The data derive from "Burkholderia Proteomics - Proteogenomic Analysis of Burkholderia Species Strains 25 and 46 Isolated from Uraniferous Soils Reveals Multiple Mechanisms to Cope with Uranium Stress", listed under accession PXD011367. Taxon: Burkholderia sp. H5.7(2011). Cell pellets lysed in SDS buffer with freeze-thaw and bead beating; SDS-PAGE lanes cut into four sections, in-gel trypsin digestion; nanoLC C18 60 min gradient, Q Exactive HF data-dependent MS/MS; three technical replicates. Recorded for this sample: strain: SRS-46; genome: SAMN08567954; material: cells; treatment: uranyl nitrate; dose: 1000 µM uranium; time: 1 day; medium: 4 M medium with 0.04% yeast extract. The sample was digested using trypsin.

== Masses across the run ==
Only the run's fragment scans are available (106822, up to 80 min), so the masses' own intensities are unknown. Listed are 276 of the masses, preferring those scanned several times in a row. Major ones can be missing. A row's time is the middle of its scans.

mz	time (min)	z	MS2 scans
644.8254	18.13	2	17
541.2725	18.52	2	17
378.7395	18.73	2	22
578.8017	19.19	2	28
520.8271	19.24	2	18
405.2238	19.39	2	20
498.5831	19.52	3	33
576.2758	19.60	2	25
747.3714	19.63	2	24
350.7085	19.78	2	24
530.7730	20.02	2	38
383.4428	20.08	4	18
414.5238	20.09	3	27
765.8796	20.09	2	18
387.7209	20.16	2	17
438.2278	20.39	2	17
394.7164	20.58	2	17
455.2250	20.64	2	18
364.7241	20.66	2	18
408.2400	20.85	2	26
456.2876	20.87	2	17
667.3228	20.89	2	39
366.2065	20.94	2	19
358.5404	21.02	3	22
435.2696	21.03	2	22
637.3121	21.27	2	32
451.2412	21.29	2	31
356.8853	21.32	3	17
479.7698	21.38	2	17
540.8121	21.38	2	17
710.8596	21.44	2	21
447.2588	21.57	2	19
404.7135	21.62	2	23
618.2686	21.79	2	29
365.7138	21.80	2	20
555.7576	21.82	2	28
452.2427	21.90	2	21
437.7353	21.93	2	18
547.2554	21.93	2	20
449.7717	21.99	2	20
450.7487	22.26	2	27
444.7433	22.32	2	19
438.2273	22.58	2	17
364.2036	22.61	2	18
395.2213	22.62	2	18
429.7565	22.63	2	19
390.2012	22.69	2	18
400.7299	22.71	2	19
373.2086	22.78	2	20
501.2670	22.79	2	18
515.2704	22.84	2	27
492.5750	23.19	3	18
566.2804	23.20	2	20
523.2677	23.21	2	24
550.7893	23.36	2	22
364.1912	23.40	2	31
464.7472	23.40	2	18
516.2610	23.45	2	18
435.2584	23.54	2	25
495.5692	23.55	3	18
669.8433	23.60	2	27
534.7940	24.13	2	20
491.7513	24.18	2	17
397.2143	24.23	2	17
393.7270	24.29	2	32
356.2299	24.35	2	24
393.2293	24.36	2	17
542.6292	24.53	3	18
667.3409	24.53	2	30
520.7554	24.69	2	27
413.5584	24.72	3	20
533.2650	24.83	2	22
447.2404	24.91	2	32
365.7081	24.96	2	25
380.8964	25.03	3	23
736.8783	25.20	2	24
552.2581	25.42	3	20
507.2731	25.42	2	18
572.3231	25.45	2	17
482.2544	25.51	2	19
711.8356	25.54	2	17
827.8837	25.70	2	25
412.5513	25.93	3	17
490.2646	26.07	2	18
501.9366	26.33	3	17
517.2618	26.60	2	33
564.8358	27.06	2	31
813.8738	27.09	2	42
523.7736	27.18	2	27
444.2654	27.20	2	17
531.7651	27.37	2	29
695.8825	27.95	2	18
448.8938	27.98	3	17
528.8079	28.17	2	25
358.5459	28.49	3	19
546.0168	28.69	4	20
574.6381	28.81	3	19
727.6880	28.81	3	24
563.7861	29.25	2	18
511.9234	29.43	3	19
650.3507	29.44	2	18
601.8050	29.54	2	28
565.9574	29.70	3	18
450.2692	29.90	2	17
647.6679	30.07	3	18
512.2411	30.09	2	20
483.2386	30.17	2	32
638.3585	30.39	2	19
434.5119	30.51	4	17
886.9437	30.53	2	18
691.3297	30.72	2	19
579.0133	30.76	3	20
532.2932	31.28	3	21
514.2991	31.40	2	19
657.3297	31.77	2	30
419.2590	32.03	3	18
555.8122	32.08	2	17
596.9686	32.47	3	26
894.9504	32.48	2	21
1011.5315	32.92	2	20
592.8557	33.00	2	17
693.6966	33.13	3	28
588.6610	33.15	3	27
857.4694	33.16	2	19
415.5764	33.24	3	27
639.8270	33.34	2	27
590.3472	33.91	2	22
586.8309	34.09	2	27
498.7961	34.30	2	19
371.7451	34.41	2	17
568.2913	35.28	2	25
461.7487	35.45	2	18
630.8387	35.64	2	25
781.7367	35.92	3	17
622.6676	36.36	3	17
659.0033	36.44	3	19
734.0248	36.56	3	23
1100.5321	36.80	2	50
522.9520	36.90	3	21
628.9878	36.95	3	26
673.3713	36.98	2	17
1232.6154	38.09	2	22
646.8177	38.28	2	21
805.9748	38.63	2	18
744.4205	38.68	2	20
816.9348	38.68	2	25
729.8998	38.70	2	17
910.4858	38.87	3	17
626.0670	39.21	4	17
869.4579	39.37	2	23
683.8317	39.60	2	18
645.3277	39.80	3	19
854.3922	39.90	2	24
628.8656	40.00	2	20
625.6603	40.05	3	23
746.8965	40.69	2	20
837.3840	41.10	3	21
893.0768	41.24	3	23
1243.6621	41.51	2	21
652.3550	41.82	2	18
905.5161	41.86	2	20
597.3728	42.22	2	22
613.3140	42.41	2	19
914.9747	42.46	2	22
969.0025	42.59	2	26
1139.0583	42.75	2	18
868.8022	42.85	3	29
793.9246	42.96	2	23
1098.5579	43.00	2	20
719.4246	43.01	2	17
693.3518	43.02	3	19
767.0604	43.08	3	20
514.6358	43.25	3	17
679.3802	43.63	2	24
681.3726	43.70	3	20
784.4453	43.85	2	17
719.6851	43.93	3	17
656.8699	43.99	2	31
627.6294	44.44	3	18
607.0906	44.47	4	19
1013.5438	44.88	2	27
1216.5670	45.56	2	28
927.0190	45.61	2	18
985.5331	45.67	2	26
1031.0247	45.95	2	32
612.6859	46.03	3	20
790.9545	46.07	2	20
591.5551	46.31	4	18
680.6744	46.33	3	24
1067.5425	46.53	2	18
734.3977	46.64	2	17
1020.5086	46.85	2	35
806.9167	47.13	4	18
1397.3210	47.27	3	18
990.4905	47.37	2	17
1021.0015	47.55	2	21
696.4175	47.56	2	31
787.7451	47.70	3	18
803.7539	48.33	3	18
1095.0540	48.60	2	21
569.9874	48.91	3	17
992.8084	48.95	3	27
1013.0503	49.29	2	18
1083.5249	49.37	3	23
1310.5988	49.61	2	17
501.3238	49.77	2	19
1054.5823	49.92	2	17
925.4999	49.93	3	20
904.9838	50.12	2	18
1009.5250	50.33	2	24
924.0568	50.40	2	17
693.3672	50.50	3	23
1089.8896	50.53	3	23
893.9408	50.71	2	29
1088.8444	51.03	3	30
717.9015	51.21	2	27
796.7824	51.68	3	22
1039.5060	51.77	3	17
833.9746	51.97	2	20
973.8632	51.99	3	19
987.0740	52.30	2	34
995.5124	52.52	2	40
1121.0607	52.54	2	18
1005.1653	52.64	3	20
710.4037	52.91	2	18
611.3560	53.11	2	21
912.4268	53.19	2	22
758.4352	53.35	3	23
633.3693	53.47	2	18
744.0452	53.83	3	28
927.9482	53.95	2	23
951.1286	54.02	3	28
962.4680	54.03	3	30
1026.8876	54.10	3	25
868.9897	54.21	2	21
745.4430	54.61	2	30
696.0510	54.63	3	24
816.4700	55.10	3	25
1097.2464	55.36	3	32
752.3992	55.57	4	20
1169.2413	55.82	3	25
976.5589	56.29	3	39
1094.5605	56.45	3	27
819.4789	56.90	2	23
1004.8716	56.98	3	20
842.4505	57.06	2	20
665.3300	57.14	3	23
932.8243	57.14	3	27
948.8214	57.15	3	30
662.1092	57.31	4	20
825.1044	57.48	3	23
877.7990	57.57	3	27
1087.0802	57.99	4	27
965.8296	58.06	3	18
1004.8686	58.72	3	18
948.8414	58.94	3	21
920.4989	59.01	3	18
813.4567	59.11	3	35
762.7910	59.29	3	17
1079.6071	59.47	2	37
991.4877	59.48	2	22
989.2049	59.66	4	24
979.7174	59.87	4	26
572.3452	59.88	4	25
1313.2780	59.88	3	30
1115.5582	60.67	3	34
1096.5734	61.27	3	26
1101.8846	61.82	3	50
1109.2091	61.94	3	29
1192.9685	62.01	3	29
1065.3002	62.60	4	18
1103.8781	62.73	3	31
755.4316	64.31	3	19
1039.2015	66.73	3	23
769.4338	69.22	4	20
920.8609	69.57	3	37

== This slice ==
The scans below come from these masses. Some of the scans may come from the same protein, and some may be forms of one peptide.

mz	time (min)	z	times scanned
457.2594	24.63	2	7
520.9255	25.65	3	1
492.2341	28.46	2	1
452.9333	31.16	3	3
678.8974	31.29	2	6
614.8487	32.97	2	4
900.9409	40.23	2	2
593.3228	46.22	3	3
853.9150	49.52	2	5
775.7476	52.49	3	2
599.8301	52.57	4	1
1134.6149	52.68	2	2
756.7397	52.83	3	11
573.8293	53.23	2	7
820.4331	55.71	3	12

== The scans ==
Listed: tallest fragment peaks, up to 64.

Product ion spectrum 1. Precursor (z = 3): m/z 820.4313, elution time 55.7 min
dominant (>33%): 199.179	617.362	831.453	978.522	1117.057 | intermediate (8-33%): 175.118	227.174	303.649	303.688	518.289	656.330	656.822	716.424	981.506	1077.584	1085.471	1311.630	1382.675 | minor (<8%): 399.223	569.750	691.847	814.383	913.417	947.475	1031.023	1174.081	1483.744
Likeliest peptide: LLGDVVREQEGDAVFDVVETIR (almost certain)
Protein: Phosphoenolpyruvate carboxylase (ppc, A0AAW3MUV0, Burkholderia ubonensis)
Labelled peaks: {"175.118": "y1+", "199.179": "a2+", "227.174": "b2+", "399.223": "b4+", "518.289": "y4+", "617.362": "y5+", "656.330": "b12++", "691.847": "b13++", "716.424": "y6+", "831.453": "y7+", "978.522": "y8+", "981.506": "y17++", "1031.023": "y18++", "1077.584": "y9+", "1117.057": "y20++", "1311.630": "b12+", "1382.675": "b13+"}

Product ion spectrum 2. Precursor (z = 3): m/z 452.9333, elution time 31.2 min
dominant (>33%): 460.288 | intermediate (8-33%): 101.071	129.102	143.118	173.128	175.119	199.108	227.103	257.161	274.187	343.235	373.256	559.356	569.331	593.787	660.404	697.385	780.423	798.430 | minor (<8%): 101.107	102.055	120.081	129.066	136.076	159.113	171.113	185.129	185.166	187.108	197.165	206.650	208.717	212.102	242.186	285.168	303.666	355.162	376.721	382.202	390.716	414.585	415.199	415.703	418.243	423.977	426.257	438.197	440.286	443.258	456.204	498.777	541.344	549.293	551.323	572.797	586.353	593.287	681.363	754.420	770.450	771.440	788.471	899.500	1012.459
Likeliest peptide: KLTPEQTVSVVR (almost certain)
Protein: Phosphoenolpyruvate carboxylase (ppc, A0AAW3MUV0, Burkholderia ubonensis)
Labelled peaks: {"101.071": "immonium Q", "101.107": "a1+", "102.055": "immonium E", "159.113": "int(VS-CO)", "171.113": "int(TP-CO)", "175.119": "y1+", "187.108": "int(VS)", "199.108": "int(TP)", "227.103": "int(PE)", "242.186": "b2+", "257.161": "y2-NH3+", "274.187": "y2+", "285.168": "b5++", "343.235": "b3+", "355.162": "int(PEQ)", "373.256": "y3+", "390.716": "b7-H2O++", "440.286": "b4+", "443.258": "y4-NH3+", "460.288": "y4+", "498.777": "y9-H2O++", "541.344": "y5-H2O+", "551.323": "b5-H2O+", "559.356": "y5+", "569.331": "b5+", "660.404": "y6+", "697.385": "b6+", "770.450": "y7-H2O+", "771.440": "y7-NH3+", "780.423": "b7-H2O+", "798.430": "b7+", "899.500": "y8-H2O+"}

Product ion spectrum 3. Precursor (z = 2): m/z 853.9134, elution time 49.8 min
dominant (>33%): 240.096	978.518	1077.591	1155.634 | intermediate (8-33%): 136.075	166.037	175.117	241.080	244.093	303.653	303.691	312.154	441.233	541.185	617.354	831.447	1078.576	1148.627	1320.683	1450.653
Against scan 1, this peptide measures about 752.46 Da lighter. The peaks in common include that scan's y1+, y5+, y7+, y8+ and y9+.
Likeliest peptide: EQEGDAVFDVVETIR (almost certain)
Protein: Phosphoenolpyruvate carboxylase (ppc, A0AAW3MUV0, Burkholderia ubonensis)
Labelled peaks: {"175.117": "y1+", "240.096": "b2-H2O+", "241.080": "b2-NH3+", "244.093": "int(GDA)", "541.185": "b5-H2O+", "617.354": "y5+", "831.447": "y7+", "978.518": "y8+", "1077.591": "y9+", "1148.627": "y10+", "1320.683": "y12+"}

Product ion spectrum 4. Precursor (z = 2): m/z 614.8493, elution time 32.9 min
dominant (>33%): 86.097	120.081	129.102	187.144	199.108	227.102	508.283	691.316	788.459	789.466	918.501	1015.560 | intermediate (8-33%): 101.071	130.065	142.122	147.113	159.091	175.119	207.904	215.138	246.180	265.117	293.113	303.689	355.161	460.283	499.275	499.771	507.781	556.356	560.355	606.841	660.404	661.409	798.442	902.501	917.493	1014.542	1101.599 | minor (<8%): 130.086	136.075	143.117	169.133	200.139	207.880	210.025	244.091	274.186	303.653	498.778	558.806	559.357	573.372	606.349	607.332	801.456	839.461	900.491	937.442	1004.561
Relative to scan 2, this peptide measures about 128.09 Da lighter. Recurring here: that scan's y1+, y2+, y4+, y5+ and y6+. Shifted by that mass: that scan's b3+ to 215.138 (b2+ here).
Likeliest peptide: LTPEQTVSVVR (almost certain)
Protein: Phosphoenolpyruvate carboxylase (ppc, A0AAW3MUV0, Burkholderia ubonensis)
Labelled peaks: {"86.097": "immonium L/I", "101.071": "immonium Q", "175.119": "y1+", "187.144": "a2+", "215.138": "b2+", "274.186": "y2+", "355.161": "int(PEQ)", "460.283": "y4+", "498.778": "y9-H2O++", "499.275": "y9-NH3++", "507.781": "y9++", "559.357": "y5+", "660.404": "y6+", "788.459": "y7+", "900.491": "y8-NH3+", "917.493": "y8+", "1014.542": "y9+"}

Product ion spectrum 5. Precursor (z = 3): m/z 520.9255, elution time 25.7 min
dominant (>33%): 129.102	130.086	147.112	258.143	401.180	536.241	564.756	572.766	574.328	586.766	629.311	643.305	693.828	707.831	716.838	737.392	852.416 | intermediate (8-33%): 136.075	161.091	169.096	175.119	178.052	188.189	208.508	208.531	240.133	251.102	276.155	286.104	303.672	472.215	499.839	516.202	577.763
Likeliest peptide: REDDREAAQTLEK (almost certain)
Protein: Phosphoenolpyruvate carboxylase (ppc, A0AAW3MUV0, Burkholderia ubonensis)
Labelled peaks: {"129.102": "y1-H2O+", "130.086": "y1-NH3+", "147.112": "y1+", "258.143": "y2-H2O+", "276.155": "y2+", "401.180": "b3+", "472.215": "b8++", "516.202": "b4+", "536.241": "b9++", "577.763": "b10-H2O++", "586.766": "b10++", "629.311": "y11-H2O++", "643.305": "b11++", "693.828": "y12-H2O++", "707.831": "b12++"}

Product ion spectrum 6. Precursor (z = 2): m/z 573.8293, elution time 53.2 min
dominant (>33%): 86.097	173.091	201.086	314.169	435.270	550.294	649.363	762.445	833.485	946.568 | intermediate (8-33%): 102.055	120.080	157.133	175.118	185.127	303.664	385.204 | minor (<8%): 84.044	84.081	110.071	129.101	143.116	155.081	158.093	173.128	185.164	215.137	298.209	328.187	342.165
Likeliest peptide: AELALVDLFR (almost certain)
Protein: a variant or close relative of Phosphoenolpyruvate carboxylase (ppc, A0AAW3MUV0, Burkholderia ubonensis)
Labelled peaks: {"84.044": "immonium E-H2O", "86.097": "immonium L/I", "102.055": "immonium E", "120.080": "immonium F", "157.133": "int(LA-CO)", "158.093": "y1-NH3+", "173.091": "a2+", "175.118": "y1+", "185.127": "int(LA)", "201.086": "b2+", "298.209": "int(LAL)", "314.169": "b3+", "328.187": "int(LVD)", "385.204": "b4+", "435.270": "y3+", "550.294": "y4+", "649.363": "y5+", "762.445": "y6+", "833.485": "y7+", "946.568": "y8+"}

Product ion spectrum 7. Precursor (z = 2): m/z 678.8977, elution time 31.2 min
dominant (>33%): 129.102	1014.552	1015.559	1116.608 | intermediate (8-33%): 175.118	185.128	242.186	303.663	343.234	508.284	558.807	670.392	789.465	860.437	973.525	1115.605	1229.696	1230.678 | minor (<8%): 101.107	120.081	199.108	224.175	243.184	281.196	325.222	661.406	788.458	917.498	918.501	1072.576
Same neutral mass as scan 2, at another charge and at about the same time. The peaks in common include that scan's b2+, b3+ and y1+.
Likeliest peptide: KLTPEQTVSVVR (highly likely)
Protein: Phosphoenolpyruvate carboxylase (ppc, A0AAW3MUV0, Burkholderia ubonensis)
Labelled peaks: {"101.107": "a1+", "175.118": "y1+", "224.175": "b2-H2O+", "242.186": "b2+", "325.222": "b3-H2O+", "343.234": "b3+", "670.392": "precursor-NH3++", "788.458": "y7+", "917.498": "y8+", "1014.552": "y9+", "1115.605": "y10+"}

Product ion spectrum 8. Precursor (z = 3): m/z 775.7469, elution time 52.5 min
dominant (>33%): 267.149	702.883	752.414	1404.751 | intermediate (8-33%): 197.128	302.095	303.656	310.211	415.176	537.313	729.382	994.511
Likeliest peptide: FFDDALIVPVLTAH(cam)PTEVQR (about even)
Protein: Phosphoenolpyruvate carboxylase (ppc, A0AAW3MUV0, Burkholderia ubonensis), if the peptide is right
Labelled peaks: {"197.128": "int(VP)", "267.149": "a2+", "302.095": "int(DDA)", "310.211": "int(IVP)", "702.883": "y12++", "729.382": "y6+", "752.414": "y13++", "994.511": "y8+", "1404.751": "y12+"}

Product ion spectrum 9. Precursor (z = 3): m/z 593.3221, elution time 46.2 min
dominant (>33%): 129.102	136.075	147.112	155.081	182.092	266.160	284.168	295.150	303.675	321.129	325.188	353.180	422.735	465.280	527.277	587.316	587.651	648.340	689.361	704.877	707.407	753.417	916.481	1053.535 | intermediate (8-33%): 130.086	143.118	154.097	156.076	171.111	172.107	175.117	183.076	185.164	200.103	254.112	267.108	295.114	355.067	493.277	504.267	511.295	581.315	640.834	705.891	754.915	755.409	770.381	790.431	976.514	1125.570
Likeliest peptide: QAAVILEHYLEQVHK (almost certain)
Protein: a variant or close relative of Phosphoenolpyruvate carboxylase (ppc, A0AAW3MUV0, Burkholderia ubonensis)
Labelled peaks: {"129.102": "y1-H2O+", "130.086": "y1-NH3+", "136.075": "immonium Y", "143.118": "int(AV-CO)", "147.112": "y1+", "171.111": "int(AV)", "172.107": "a2+", "182.092": "b2-H2O+", "183.076": "b2-NH3+", "200.103": "b2+", "254.112": "b3-NH3+", "266.160": "y2-H2O+", "267.108": "int(EH)", "284.168": "y2+", "353.180": "b4-NH3+", "422.735": "b8-H2O++", "465.280": "b5-H2O+", "504.267": "b9-H2O++", "511.295": "y4+", "527.277": "y8++", "587.316": "precursor-H2O+++", "587.651": "precursor-NH3+++", "648.340": "y10++", "689.361": "b12-H2O++", "704.877": "y11++", "707.407": "b7-H2O+", "753.417": "y6+", "916.481": "y7+", "1053.535": "y8+"}

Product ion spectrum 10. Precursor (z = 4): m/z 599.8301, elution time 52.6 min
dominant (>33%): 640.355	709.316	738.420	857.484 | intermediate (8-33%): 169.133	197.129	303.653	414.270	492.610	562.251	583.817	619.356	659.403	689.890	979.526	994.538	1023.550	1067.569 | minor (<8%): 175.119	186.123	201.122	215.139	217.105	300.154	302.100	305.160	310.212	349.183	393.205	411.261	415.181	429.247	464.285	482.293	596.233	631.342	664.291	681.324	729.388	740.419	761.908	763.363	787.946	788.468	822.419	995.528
Likeliest peptide: FFDDALIVPVLTAHPTEVQRK (highly likely)
Protein: Phosphoenolpyruvate carboxylase (ppc, A0AAW3MUV0, Burkholderia ubonensis)
Labelled peaks: {"169.133": "int(VP-CO)", "197.129": "int(VP)", "215.139": "int(LT)", "300.154": "int(DAL)", "302.100": "int(DDA)", "310.212": "int(IVP)", "411.261": "int(PVLT)", "415.181": "int(DDAL)", "429.247": "y7++", "482.293": "int(PVLTA)", "492.610": "y13+++", "583.817": "y10++", "596.233": "b5+", "619.356": "int(PVLTAH)", "640.355": "y11++", "681.324": "a6+", "689.890": "y12++", "709.316": "b6+", "738.420": "y13++", "787.946": "y14++", "857.484": "y7+", "994.538": "y8+"}

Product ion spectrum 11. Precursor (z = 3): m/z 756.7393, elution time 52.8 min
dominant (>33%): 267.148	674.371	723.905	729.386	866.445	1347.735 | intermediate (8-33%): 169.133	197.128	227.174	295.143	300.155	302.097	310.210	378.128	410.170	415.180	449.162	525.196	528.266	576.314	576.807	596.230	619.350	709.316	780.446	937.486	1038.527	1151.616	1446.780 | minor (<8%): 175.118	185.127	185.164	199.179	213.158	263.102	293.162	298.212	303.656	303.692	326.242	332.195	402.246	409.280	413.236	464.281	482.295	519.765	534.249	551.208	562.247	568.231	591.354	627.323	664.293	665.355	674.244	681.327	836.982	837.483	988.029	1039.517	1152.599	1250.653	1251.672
Against scan 10, this peptide measures about 128.10 Da lighter. The peaks in common include that scan's b5+ and b6+. Moved by the same mass, divided by the ion's charge: that scan's y7+ to 729.386 (y6+ here), y8+ to 866.445 (y7+ here), y10++ to 519.765 (y9++ here), y11++ to 576.314 (y10++ here), y13++ to 674.371 (y12++ here).
Likeliest peptide: FFDDALIVPVLTAHPTEVQR (almost certain)
Protein: Phosphoenolpyruvate carboxylase (ppc, A0AAW3MUV0, Burkholderia ubonensis)
Labelled peaks: {"169.133": "int(VP-CO)", "175.118": "y1+", "185.127": "int(AL)", "185.164": "int(IV-CO)", "197.128": "int(VP)", "199.179": "int(LI-CO)", "213.158": "int(IV)", "227.174": "int(LI)", "263.102": "int(FD)", "267.148": "a2+", "295.143": "b2+", "298.212": "int(ALI)", "300.155": "int(DAL)", "302.097": "int(DDA)", "310.210": "int(IVP)", "326.242": "int(LIV)", "378.128": "int(FDD)", "402.246": "y3+", "409.280": "int(IVPV)", "410.170": "b3+", "413.236": "int(DALI)", "415.180": "int(DDAL)", "449.162": "int(FDDA)", "482.295": "int(PVLTA)", "519.765": "y9++", "525.196": "b4+", "576.314": "y10++", "596.230": "b5+", "619.350": "int(PVLTAH)", "674.371": "y12++", "709.316": "b6+", "723.905": "y13++", "729.386": "y6+", "780.446": "y14++", "836.982": "y15++", "837.483": "y15++ isotope", "866.445": "y7+", "937.486": "y8+", "1038.527": "y9+", "1151.616": "y10+", "1347.735": "y12+"}

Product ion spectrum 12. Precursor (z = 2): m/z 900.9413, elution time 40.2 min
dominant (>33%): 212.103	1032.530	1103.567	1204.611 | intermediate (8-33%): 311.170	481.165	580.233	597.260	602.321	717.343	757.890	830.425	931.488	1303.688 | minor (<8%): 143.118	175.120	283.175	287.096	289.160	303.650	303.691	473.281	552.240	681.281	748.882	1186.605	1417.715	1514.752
Likeliest peptide: not identified

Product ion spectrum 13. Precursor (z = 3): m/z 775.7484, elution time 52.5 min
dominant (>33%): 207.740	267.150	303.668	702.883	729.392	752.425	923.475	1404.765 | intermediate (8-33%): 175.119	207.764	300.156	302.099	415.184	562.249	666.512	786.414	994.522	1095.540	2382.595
Likeliest peptide: FFDDALIVPVLTAH(cam)PTEVQR (less likely); else FFDDALIVPVLTAHPTE(cam)VQR (less likely)
Protein: Phosphoenolpyruvate carboxylase (ppc, A0AAW3MUV0, Burkholderia ubonensis), if the peptide is right
Labelled peaks under the best match: {"175.119": "y1+", "267.150": "a2+", "300.156": "int(DAL)", "302.099": "int(DDA)", "415.184": "int(DDAL)", "702.883": "y12++", "729.392": "y6+", "752.425": "y13++", "923.475": "y7+", "994.522": "y8+", "1095.540": "y9+", "1404.765": "y12+"}

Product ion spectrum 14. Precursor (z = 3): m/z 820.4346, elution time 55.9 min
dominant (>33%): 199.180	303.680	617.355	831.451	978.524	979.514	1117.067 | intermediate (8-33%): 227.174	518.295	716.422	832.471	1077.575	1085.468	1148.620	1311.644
The same precursor as scan 1 and at about the same time. Shared peaks include scan 1's b12+, y4+, y5+, y6+, y7+, y8+, y9+ and y20++.
Likeliest peptide: LLGDVVREQEGDAVFDVVETIR (highly likely)
Protein: Phosphoenolpyruvate carboxylase (ppc, A0AAW3MUV0, Burkholderia ubonensis)
Labelled peaks: {"199.180": "a2+", "227.174": "b2+", "518.295": "y4+", "617.355": "y5+", "716.422": "y6+", "831.451": "y7+", "978.524": "y8+", "1077.575": "y9+", "1117.067": "y20++", "1148.620": "y10+", "1311.644": "b12+"}

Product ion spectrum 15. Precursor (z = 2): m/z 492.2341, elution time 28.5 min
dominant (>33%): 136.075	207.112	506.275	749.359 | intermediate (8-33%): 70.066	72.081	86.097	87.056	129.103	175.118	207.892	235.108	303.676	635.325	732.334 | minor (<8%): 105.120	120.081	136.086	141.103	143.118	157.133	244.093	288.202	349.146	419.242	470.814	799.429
Likeliest peptide: AYNESMLR (almost certain)
Protein: a variant or close relative of Phosphoenolpyruvate carboxylase (ppc, A0AAW3MUV0, Burkholderia ubonensis)
Labelled peaks: {"86.097": "immonium L/I", "87.056": "immonium N", "136.075": "immonium Y", "175.118": "y1+", "207.112": "a2+", "235.108": "b2+", "244.093": "int(NE)", "288.202": "y2+", "349.146": "b3+", "419.242": "y3+", "506.275": "y4+", "732.334": "y6-NH3+", "749.359": "y6+"}

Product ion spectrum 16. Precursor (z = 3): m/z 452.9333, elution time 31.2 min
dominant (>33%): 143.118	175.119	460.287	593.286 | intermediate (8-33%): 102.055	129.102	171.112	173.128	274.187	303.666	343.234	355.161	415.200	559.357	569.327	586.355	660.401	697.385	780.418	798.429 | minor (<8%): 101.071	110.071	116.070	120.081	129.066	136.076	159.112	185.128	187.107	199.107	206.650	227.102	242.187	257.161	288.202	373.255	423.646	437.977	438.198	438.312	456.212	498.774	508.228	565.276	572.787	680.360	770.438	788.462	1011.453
Same precursor as scan 2 and at about the same time. The peaks in common include that scan's b6+, b7+, y1+, y2+, y3+, y4+, y5+ and y6+.
Likeliest peptide: KLTPEQTVSVVR (almost certain)
Protein: Phosphoenolpyruvate carboxylase (ppc, A0AAW3MUV0, Burkholderia ubonensis)
Labelled peaks: {"101.071": "immonium Q", "102.055": "immonium E", "159.112": "int(VS-CO)", "171.112": "int(TP-CO)", "175.119": "y1+", "187.107": "int(VS)", "199.107": "int(TP)", "227.102": "int(PE)", "242.187": "b2+", "257.161": "y2-NH3+", "274.187": "y2+", "343.234": "b3+", "355.161": "int(PEQ)", "373.255": "y3+", "460.287": "y4+", "498.774": "y9-H2O++", "559.357": "y5+", "569.327": "b5+", "660.401": "y6+", "680.360": "b6-NH3+", "697.385": "b6+", "770.438": "a7+", "780.418": "b7-H2O+", "788.462": "y7+", "798.429": "b7+"}

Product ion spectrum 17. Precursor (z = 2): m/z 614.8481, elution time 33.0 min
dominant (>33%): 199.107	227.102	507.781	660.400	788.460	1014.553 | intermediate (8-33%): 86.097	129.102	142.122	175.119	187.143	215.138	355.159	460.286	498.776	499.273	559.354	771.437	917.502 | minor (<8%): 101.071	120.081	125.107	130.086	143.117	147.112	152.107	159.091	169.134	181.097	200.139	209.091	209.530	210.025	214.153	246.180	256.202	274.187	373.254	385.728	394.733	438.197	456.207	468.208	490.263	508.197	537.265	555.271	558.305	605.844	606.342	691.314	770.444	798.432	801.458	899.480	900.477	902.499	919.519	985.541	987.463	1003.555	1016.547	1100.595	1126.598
Same precursor as scan 4 and at about the same time. Shared peaks include scan 4's y2+, y4+, y5+, y6+, y7+, y8+, y9+ and y9++.
Likeliest peptide: LTPEQTVSVVR (almost certain)
Protein: Phosphoenolpyruvate carboxylase (ppc, A0AAW3MUV0, Burkholderia ubonensis)
Labelled peaks: {"86.097": "immonium L/I", "101.071": "immonium Q", "175.119": "y1+", "181.097": "int(TP-H2O)", "187.143": "a2+", "199.107": "int(TP)", "209.091": "int(PE-H2O)", "215.138": "b2+", "227.102": "int(PE)", "274.187": "y2+", "355.159": "int(PEQ)", "373.254": "y3+", "385.728": "y7-H2O++", "394.733": "y7++", "456.207": "int(TPEQ)", "460.286": "y4+", "498.776": "y9-H2O++", "499.273": "y9-NH3++", "507.781": "y9++", "555.271": "int(PEQTV)", "558.305": "y10++", "559.354": "y5+", "605.844": "precursor-H2O++", "660.400": "y6+", "770.444": "y7-H2O+", "771.437": "y7-NH3+", "788.460": "y7+", "900.477": "y8-NH3+", "917.502": "y8+", "1014.553": "y9+"}

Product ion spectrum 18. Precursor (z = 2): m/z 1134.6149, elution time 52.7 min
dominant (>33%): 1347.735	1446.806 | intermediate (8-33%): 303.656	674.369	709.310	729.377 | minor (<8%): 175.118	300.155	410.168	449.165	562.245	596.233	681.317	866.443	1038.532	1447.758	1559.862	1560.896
The same neutral mass as scan 11, in a different charge state and at about the same time. Shared peaks include scan 11's b5+, b6+, y1+, y6+, y7+, y9+, y12+ and y12++.
Likeliest peptide: FFDDALIVPVLTAHPTEVQR (highly likely)
Protein: Phosphoenolpyruvate carboxylase (ppc, A0AAW3MUV0, Burkholderia ubonensis)
Labelled peaks: {"175.118": "y1+", "300.155": "int(DAL)", "410.168": "b3+", "449.165": "int(FDDA)", "596.233": "b5+", "674.369": "y12++", "681.317": "a6+", "709.310": "b6+", "729.377": "y6+", "866.443": "y7+", "1038.532": "y9+", "1347.735": "y12+", "1446.806": "y13+", "1559.862": "y14+"}

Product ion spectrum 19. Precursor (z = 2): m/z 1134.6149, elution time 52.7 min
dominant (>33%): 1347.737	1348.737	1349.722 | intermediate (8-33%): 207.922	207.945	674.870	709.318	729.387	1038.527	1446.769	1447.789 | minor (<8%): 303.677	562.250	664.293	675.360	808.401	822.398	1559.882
Same precursor as scan 18 and at about the same time. Shared peaks include scan 18's b6+, y6+, y9+, y12+ and y14+.
Likeliest peptide: FFDDALIVPVLTAHPTEVQR (highly likely)
Protein: Phosphoenolpyruvate carboxylase (ppc, A0AAW3MUV0, Burkholderia ubonensis)
Labelled peaks: {"709.318": "b6+", "729.387": "y6+", "822.398": "b7+", "1038.527": "y9+", "1347.737": "y12+", "1348.737": "y12+ isotope", "1559.882": "y14+"}

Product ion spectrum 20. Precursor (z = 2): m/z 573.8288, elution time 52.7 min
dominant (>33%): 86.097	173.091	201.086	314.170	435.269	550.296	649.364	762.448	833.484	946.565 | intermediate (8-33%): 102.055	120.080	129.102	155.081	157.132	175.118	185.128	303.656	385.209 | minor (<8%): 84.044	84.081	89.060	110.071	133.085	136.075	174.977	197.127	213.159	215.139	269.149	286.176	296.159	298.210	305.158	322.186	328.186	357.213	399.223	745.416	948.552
Same precursor as scan 6. The peaks in common include that scan's b4+, y1+, y3+, y4+, y5+, y6+, y7+ and y8+.
Likeliest peptide: AELALVDLFR (almost certain)
Protein: a variant or close relative of Phosphoenolpyruvate carboxylase (ppc, A0AAW3MUV0, Burkholderia ubonensis)
Labelled peaks: {"84.044": "immonium E-H2O", "86.097": "immonium L/I", "102.055": "immonium E", "120.080": "immonium F", "157.132": "int(LA-CO)", "173.091": "a2+", "175.118": "y1+", "185.128": "int(LA)", "201.086": "b2+", "213.159": "int(LV)", "286.176": "a3+", "296.159": "b3-H2O+", "298.210": "int(LAL)", "305.158": "y2-NH3+", "314.170": "b3+", "322.186": "y2+", "328.186": "int(LVD)", "357.213": "a4+", "385.209": "b4+", "399.223": "int(ALVD)", "435.269": "y3+", "550.296": "y4+", "649.364": "y5+", "745.416": "y6-NH3+", "762.448": "y6+", "833.484": "y7+", "946.565": "y8+"}

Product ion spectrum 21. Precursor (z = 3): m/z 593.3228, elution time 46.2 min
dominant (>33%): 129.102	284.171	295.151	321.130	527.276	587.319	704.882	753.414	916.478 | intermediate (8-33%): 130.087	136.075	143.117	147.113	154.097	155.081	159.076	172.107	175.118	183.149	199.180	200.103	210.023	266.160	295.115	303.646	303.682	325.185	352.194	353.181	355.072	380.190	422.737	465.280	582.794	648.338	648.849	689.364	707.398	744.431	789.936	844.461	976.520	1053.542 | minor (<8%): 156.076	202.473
The same precursor as scan 9 and at about the same time. The peaks in common include that scan's y1+, y2+, y6+, y7+, y8+, y8++, y10++ and y11++.
Likeliest peptide: QAAVILEHYLEQVHK (almost certain)
Protein: a variant or close relative of Phosphoenolpyruvate carboxylase (ppc, A0AAW3MUV0, Burkholderia ubonensis)
Labelled peaks: {"129.102": "y1-H2O+", "130.087": "y1-NH3+", "136.075": "immonium Y", "147.113": "y1+", "172.107": "a2+", "200.103": "b2+", "266.160": "y2-H2O+", "284.171": "y2+", "352.194": "b4-H2O+", "353.181": "b4-NH3+", "380.190": "int(LEH)", "422.737": "b8-H2O++", "465.280": "b5-H2O+", "527.276": "y8++", "582.794": "y9-H2O++", "587.319": "precursor-H2O+++", "648.338": "y10++", "689.364": "b12-H2O++", "704.882": "y11++", "707.398": "b7-H2O+", "753.414": "y6+", "789.936": "y13++", "844.461": "b8-H2O+", "916.478": "y7+", "1053.542": "y8+"}

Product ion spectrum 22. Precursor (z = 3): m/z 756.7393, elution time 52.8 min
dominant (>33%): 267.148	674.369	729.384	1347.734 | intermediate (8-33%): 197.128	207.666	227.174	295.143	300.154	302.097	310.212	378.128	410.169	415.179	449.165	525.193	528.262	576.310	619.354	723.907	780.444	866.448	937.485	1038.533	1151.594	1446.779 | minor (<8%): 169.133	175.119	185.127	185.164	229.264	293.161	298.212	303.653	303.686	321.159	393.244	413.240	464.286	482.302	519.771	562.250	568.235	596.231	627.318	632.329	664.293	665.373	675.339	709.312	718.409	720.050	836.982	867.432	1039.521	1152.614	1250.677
The same precursor as scan 11 and at about the same time. The peaks in common include that scan's y9++, y10+, y10++, y12+, y12++, y13++, y14++ and y15++.
Likeliest peptide: FFDDALIVPVLTAHPTEVQR (almost certain)
Protein: Phosphoenolpyruvate carboxylase (ppc, A0AAW3MUV0, Burkholderia ubonensis)
Labelled peaks: {"169.133": "int(VP-CO)", "175.119": "y1+", "185.127": "int(AL)", "197.128": "int(VP)", "227.174": "int(LI)", "267.148": "a2+", "295.143": "b2+", "298.212": "int(ALI)", "300.154": "int(DAL)", "302.097": "int(DDA)", "310.212": "int(IVP)", "378.128": "int(FDD)", "410.169": "b3+", "413.240": "int(DALI)", "415.179": "int(DDAL)", "449.165": "int(FDDA)", "519.771": "y9++", "525.193": "b4+", "568.235": "a5+", "576.310": "y10++", "596.231": "b5+", "619.354": "int(PVLTAH)", "632.329": "y5+", "665.373": "y12-H2O++", "674.369": "y12++", "709.312": "b6+", "723.907": "y13++", "729.384": "y6+", "780.444": "y14++", "836.982": "y15++", "866.448": "y7+", "937.485": "y8+", "1038.533": "y9+", "1151.594": "y10+", "1250.677": "y11+", "1347.734": "y12+", "1446.779": "y13+"}

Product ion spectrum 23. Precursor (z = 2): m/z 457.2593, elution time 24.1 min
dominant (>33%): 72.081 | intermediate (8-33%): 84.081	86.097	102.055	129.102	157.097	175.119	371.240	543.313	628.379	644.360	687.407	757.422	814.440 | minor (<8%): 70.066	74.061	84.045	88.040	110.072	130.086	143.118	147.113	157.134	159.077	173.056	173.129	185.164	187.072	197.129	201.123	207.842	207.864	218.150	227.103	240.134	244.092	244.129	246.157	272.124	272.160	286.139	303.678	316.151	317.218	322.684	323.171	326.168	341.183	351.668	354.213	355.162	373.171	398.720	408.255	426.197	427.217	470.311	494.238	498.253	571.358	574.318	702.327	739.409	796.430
Likeliest peptide: VGEGTVPVR (almost certain)
Protein: a variant or close relative of Phosphoenolpyruvate carboxylase (ppc, A0AAW3MUV0, Burkholderia ubonensis)
Labelled peaks: {"70.066": "immonium P", "72.081": "immonium V", "74.061": "immonium T", "84.045": "immonium E-H2O", "102.055": "immonium E", "129.102": "a2+", "157.097": "b2+", "159.077": "int(GT)", "173.129": "int(TV-CO)", "175.119": "y1+", "187.072": "int(GE)", "197.129": "int(VP)", "201.123": "int(TV)", "244.092": "int(GEG)", "286.139": "b3+", "354.213": "y3-NH3+", "371.240": "y3+", "398.720": "y8-H2O++", "426.197": "b5-H2O+", "470.311": "y4+", "571.358": "y5+", "628.379": "y6+", "739.409": "b8+", "757.422": "y7+", "796.430": "y8-H2O+", "814.440": "y8+"}
Probable co-eluting peptide: DGVTPEVAK (2+), giving y1+ 147.113, b2+ 173.056, y2+ 218.150, b3+ 272.124, y3+ 317.218, b4+ 373.171, y5+ 543.313, y6+ 644.360

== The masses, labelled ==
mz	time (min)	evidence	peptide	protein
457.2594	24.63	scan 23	VGEGTVPVR	a variant or close relative of ppc
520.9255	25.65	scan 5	REDDREAAQTLEK	ppc
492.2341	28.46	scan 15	AYNESMLR	a variant or close relative of ppc
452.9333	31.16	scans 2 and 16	KLTPEQTVSVVR	ppc
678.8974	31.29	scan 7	KLTPEQTVSVVR	ppc
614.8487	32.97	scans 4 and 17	LTPEQTVSVVR	ppc
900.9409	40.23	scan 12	unknown	-
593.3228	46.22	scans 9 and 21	QAAVILEHYLEQVHK	a variant or close relative of ppc
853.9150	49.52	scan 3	EQEGDAVFDVVETIR	ppc
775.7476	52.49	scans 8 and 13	FFDDALIVPVLTAH(cam)PTEVQR (only a guess)	ppc, if the peptide is right
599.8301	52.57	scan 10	FFDDALIVPVLTAHPTEVQRK	ppc
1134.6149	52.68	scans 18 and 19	FFDDALIVPVLTAHPTEVQR	ppc
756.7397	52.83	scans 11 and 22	FFDDALIVPVLTAHPTEVQR	ppc
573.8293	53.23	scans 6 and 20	AELALVDLFR	a variant or close relative of ppc
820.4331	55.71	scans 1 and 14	LLGDVVREQEGDAVFDVVETIR	ppc

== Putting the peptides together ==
- Scans 1, 2, 3, 4, 5, 6, 7, 9, 10, 11, 14, 15, 16, 17, 18, 19, 20, 21, 22 and 23: 11 peptides of Phosphoenolpyruvate carboxylase (ppc, A0AAW3MUV0, Burkholderia ubonensis) or of its close relatives. Scans 8 and 13 may belong here too.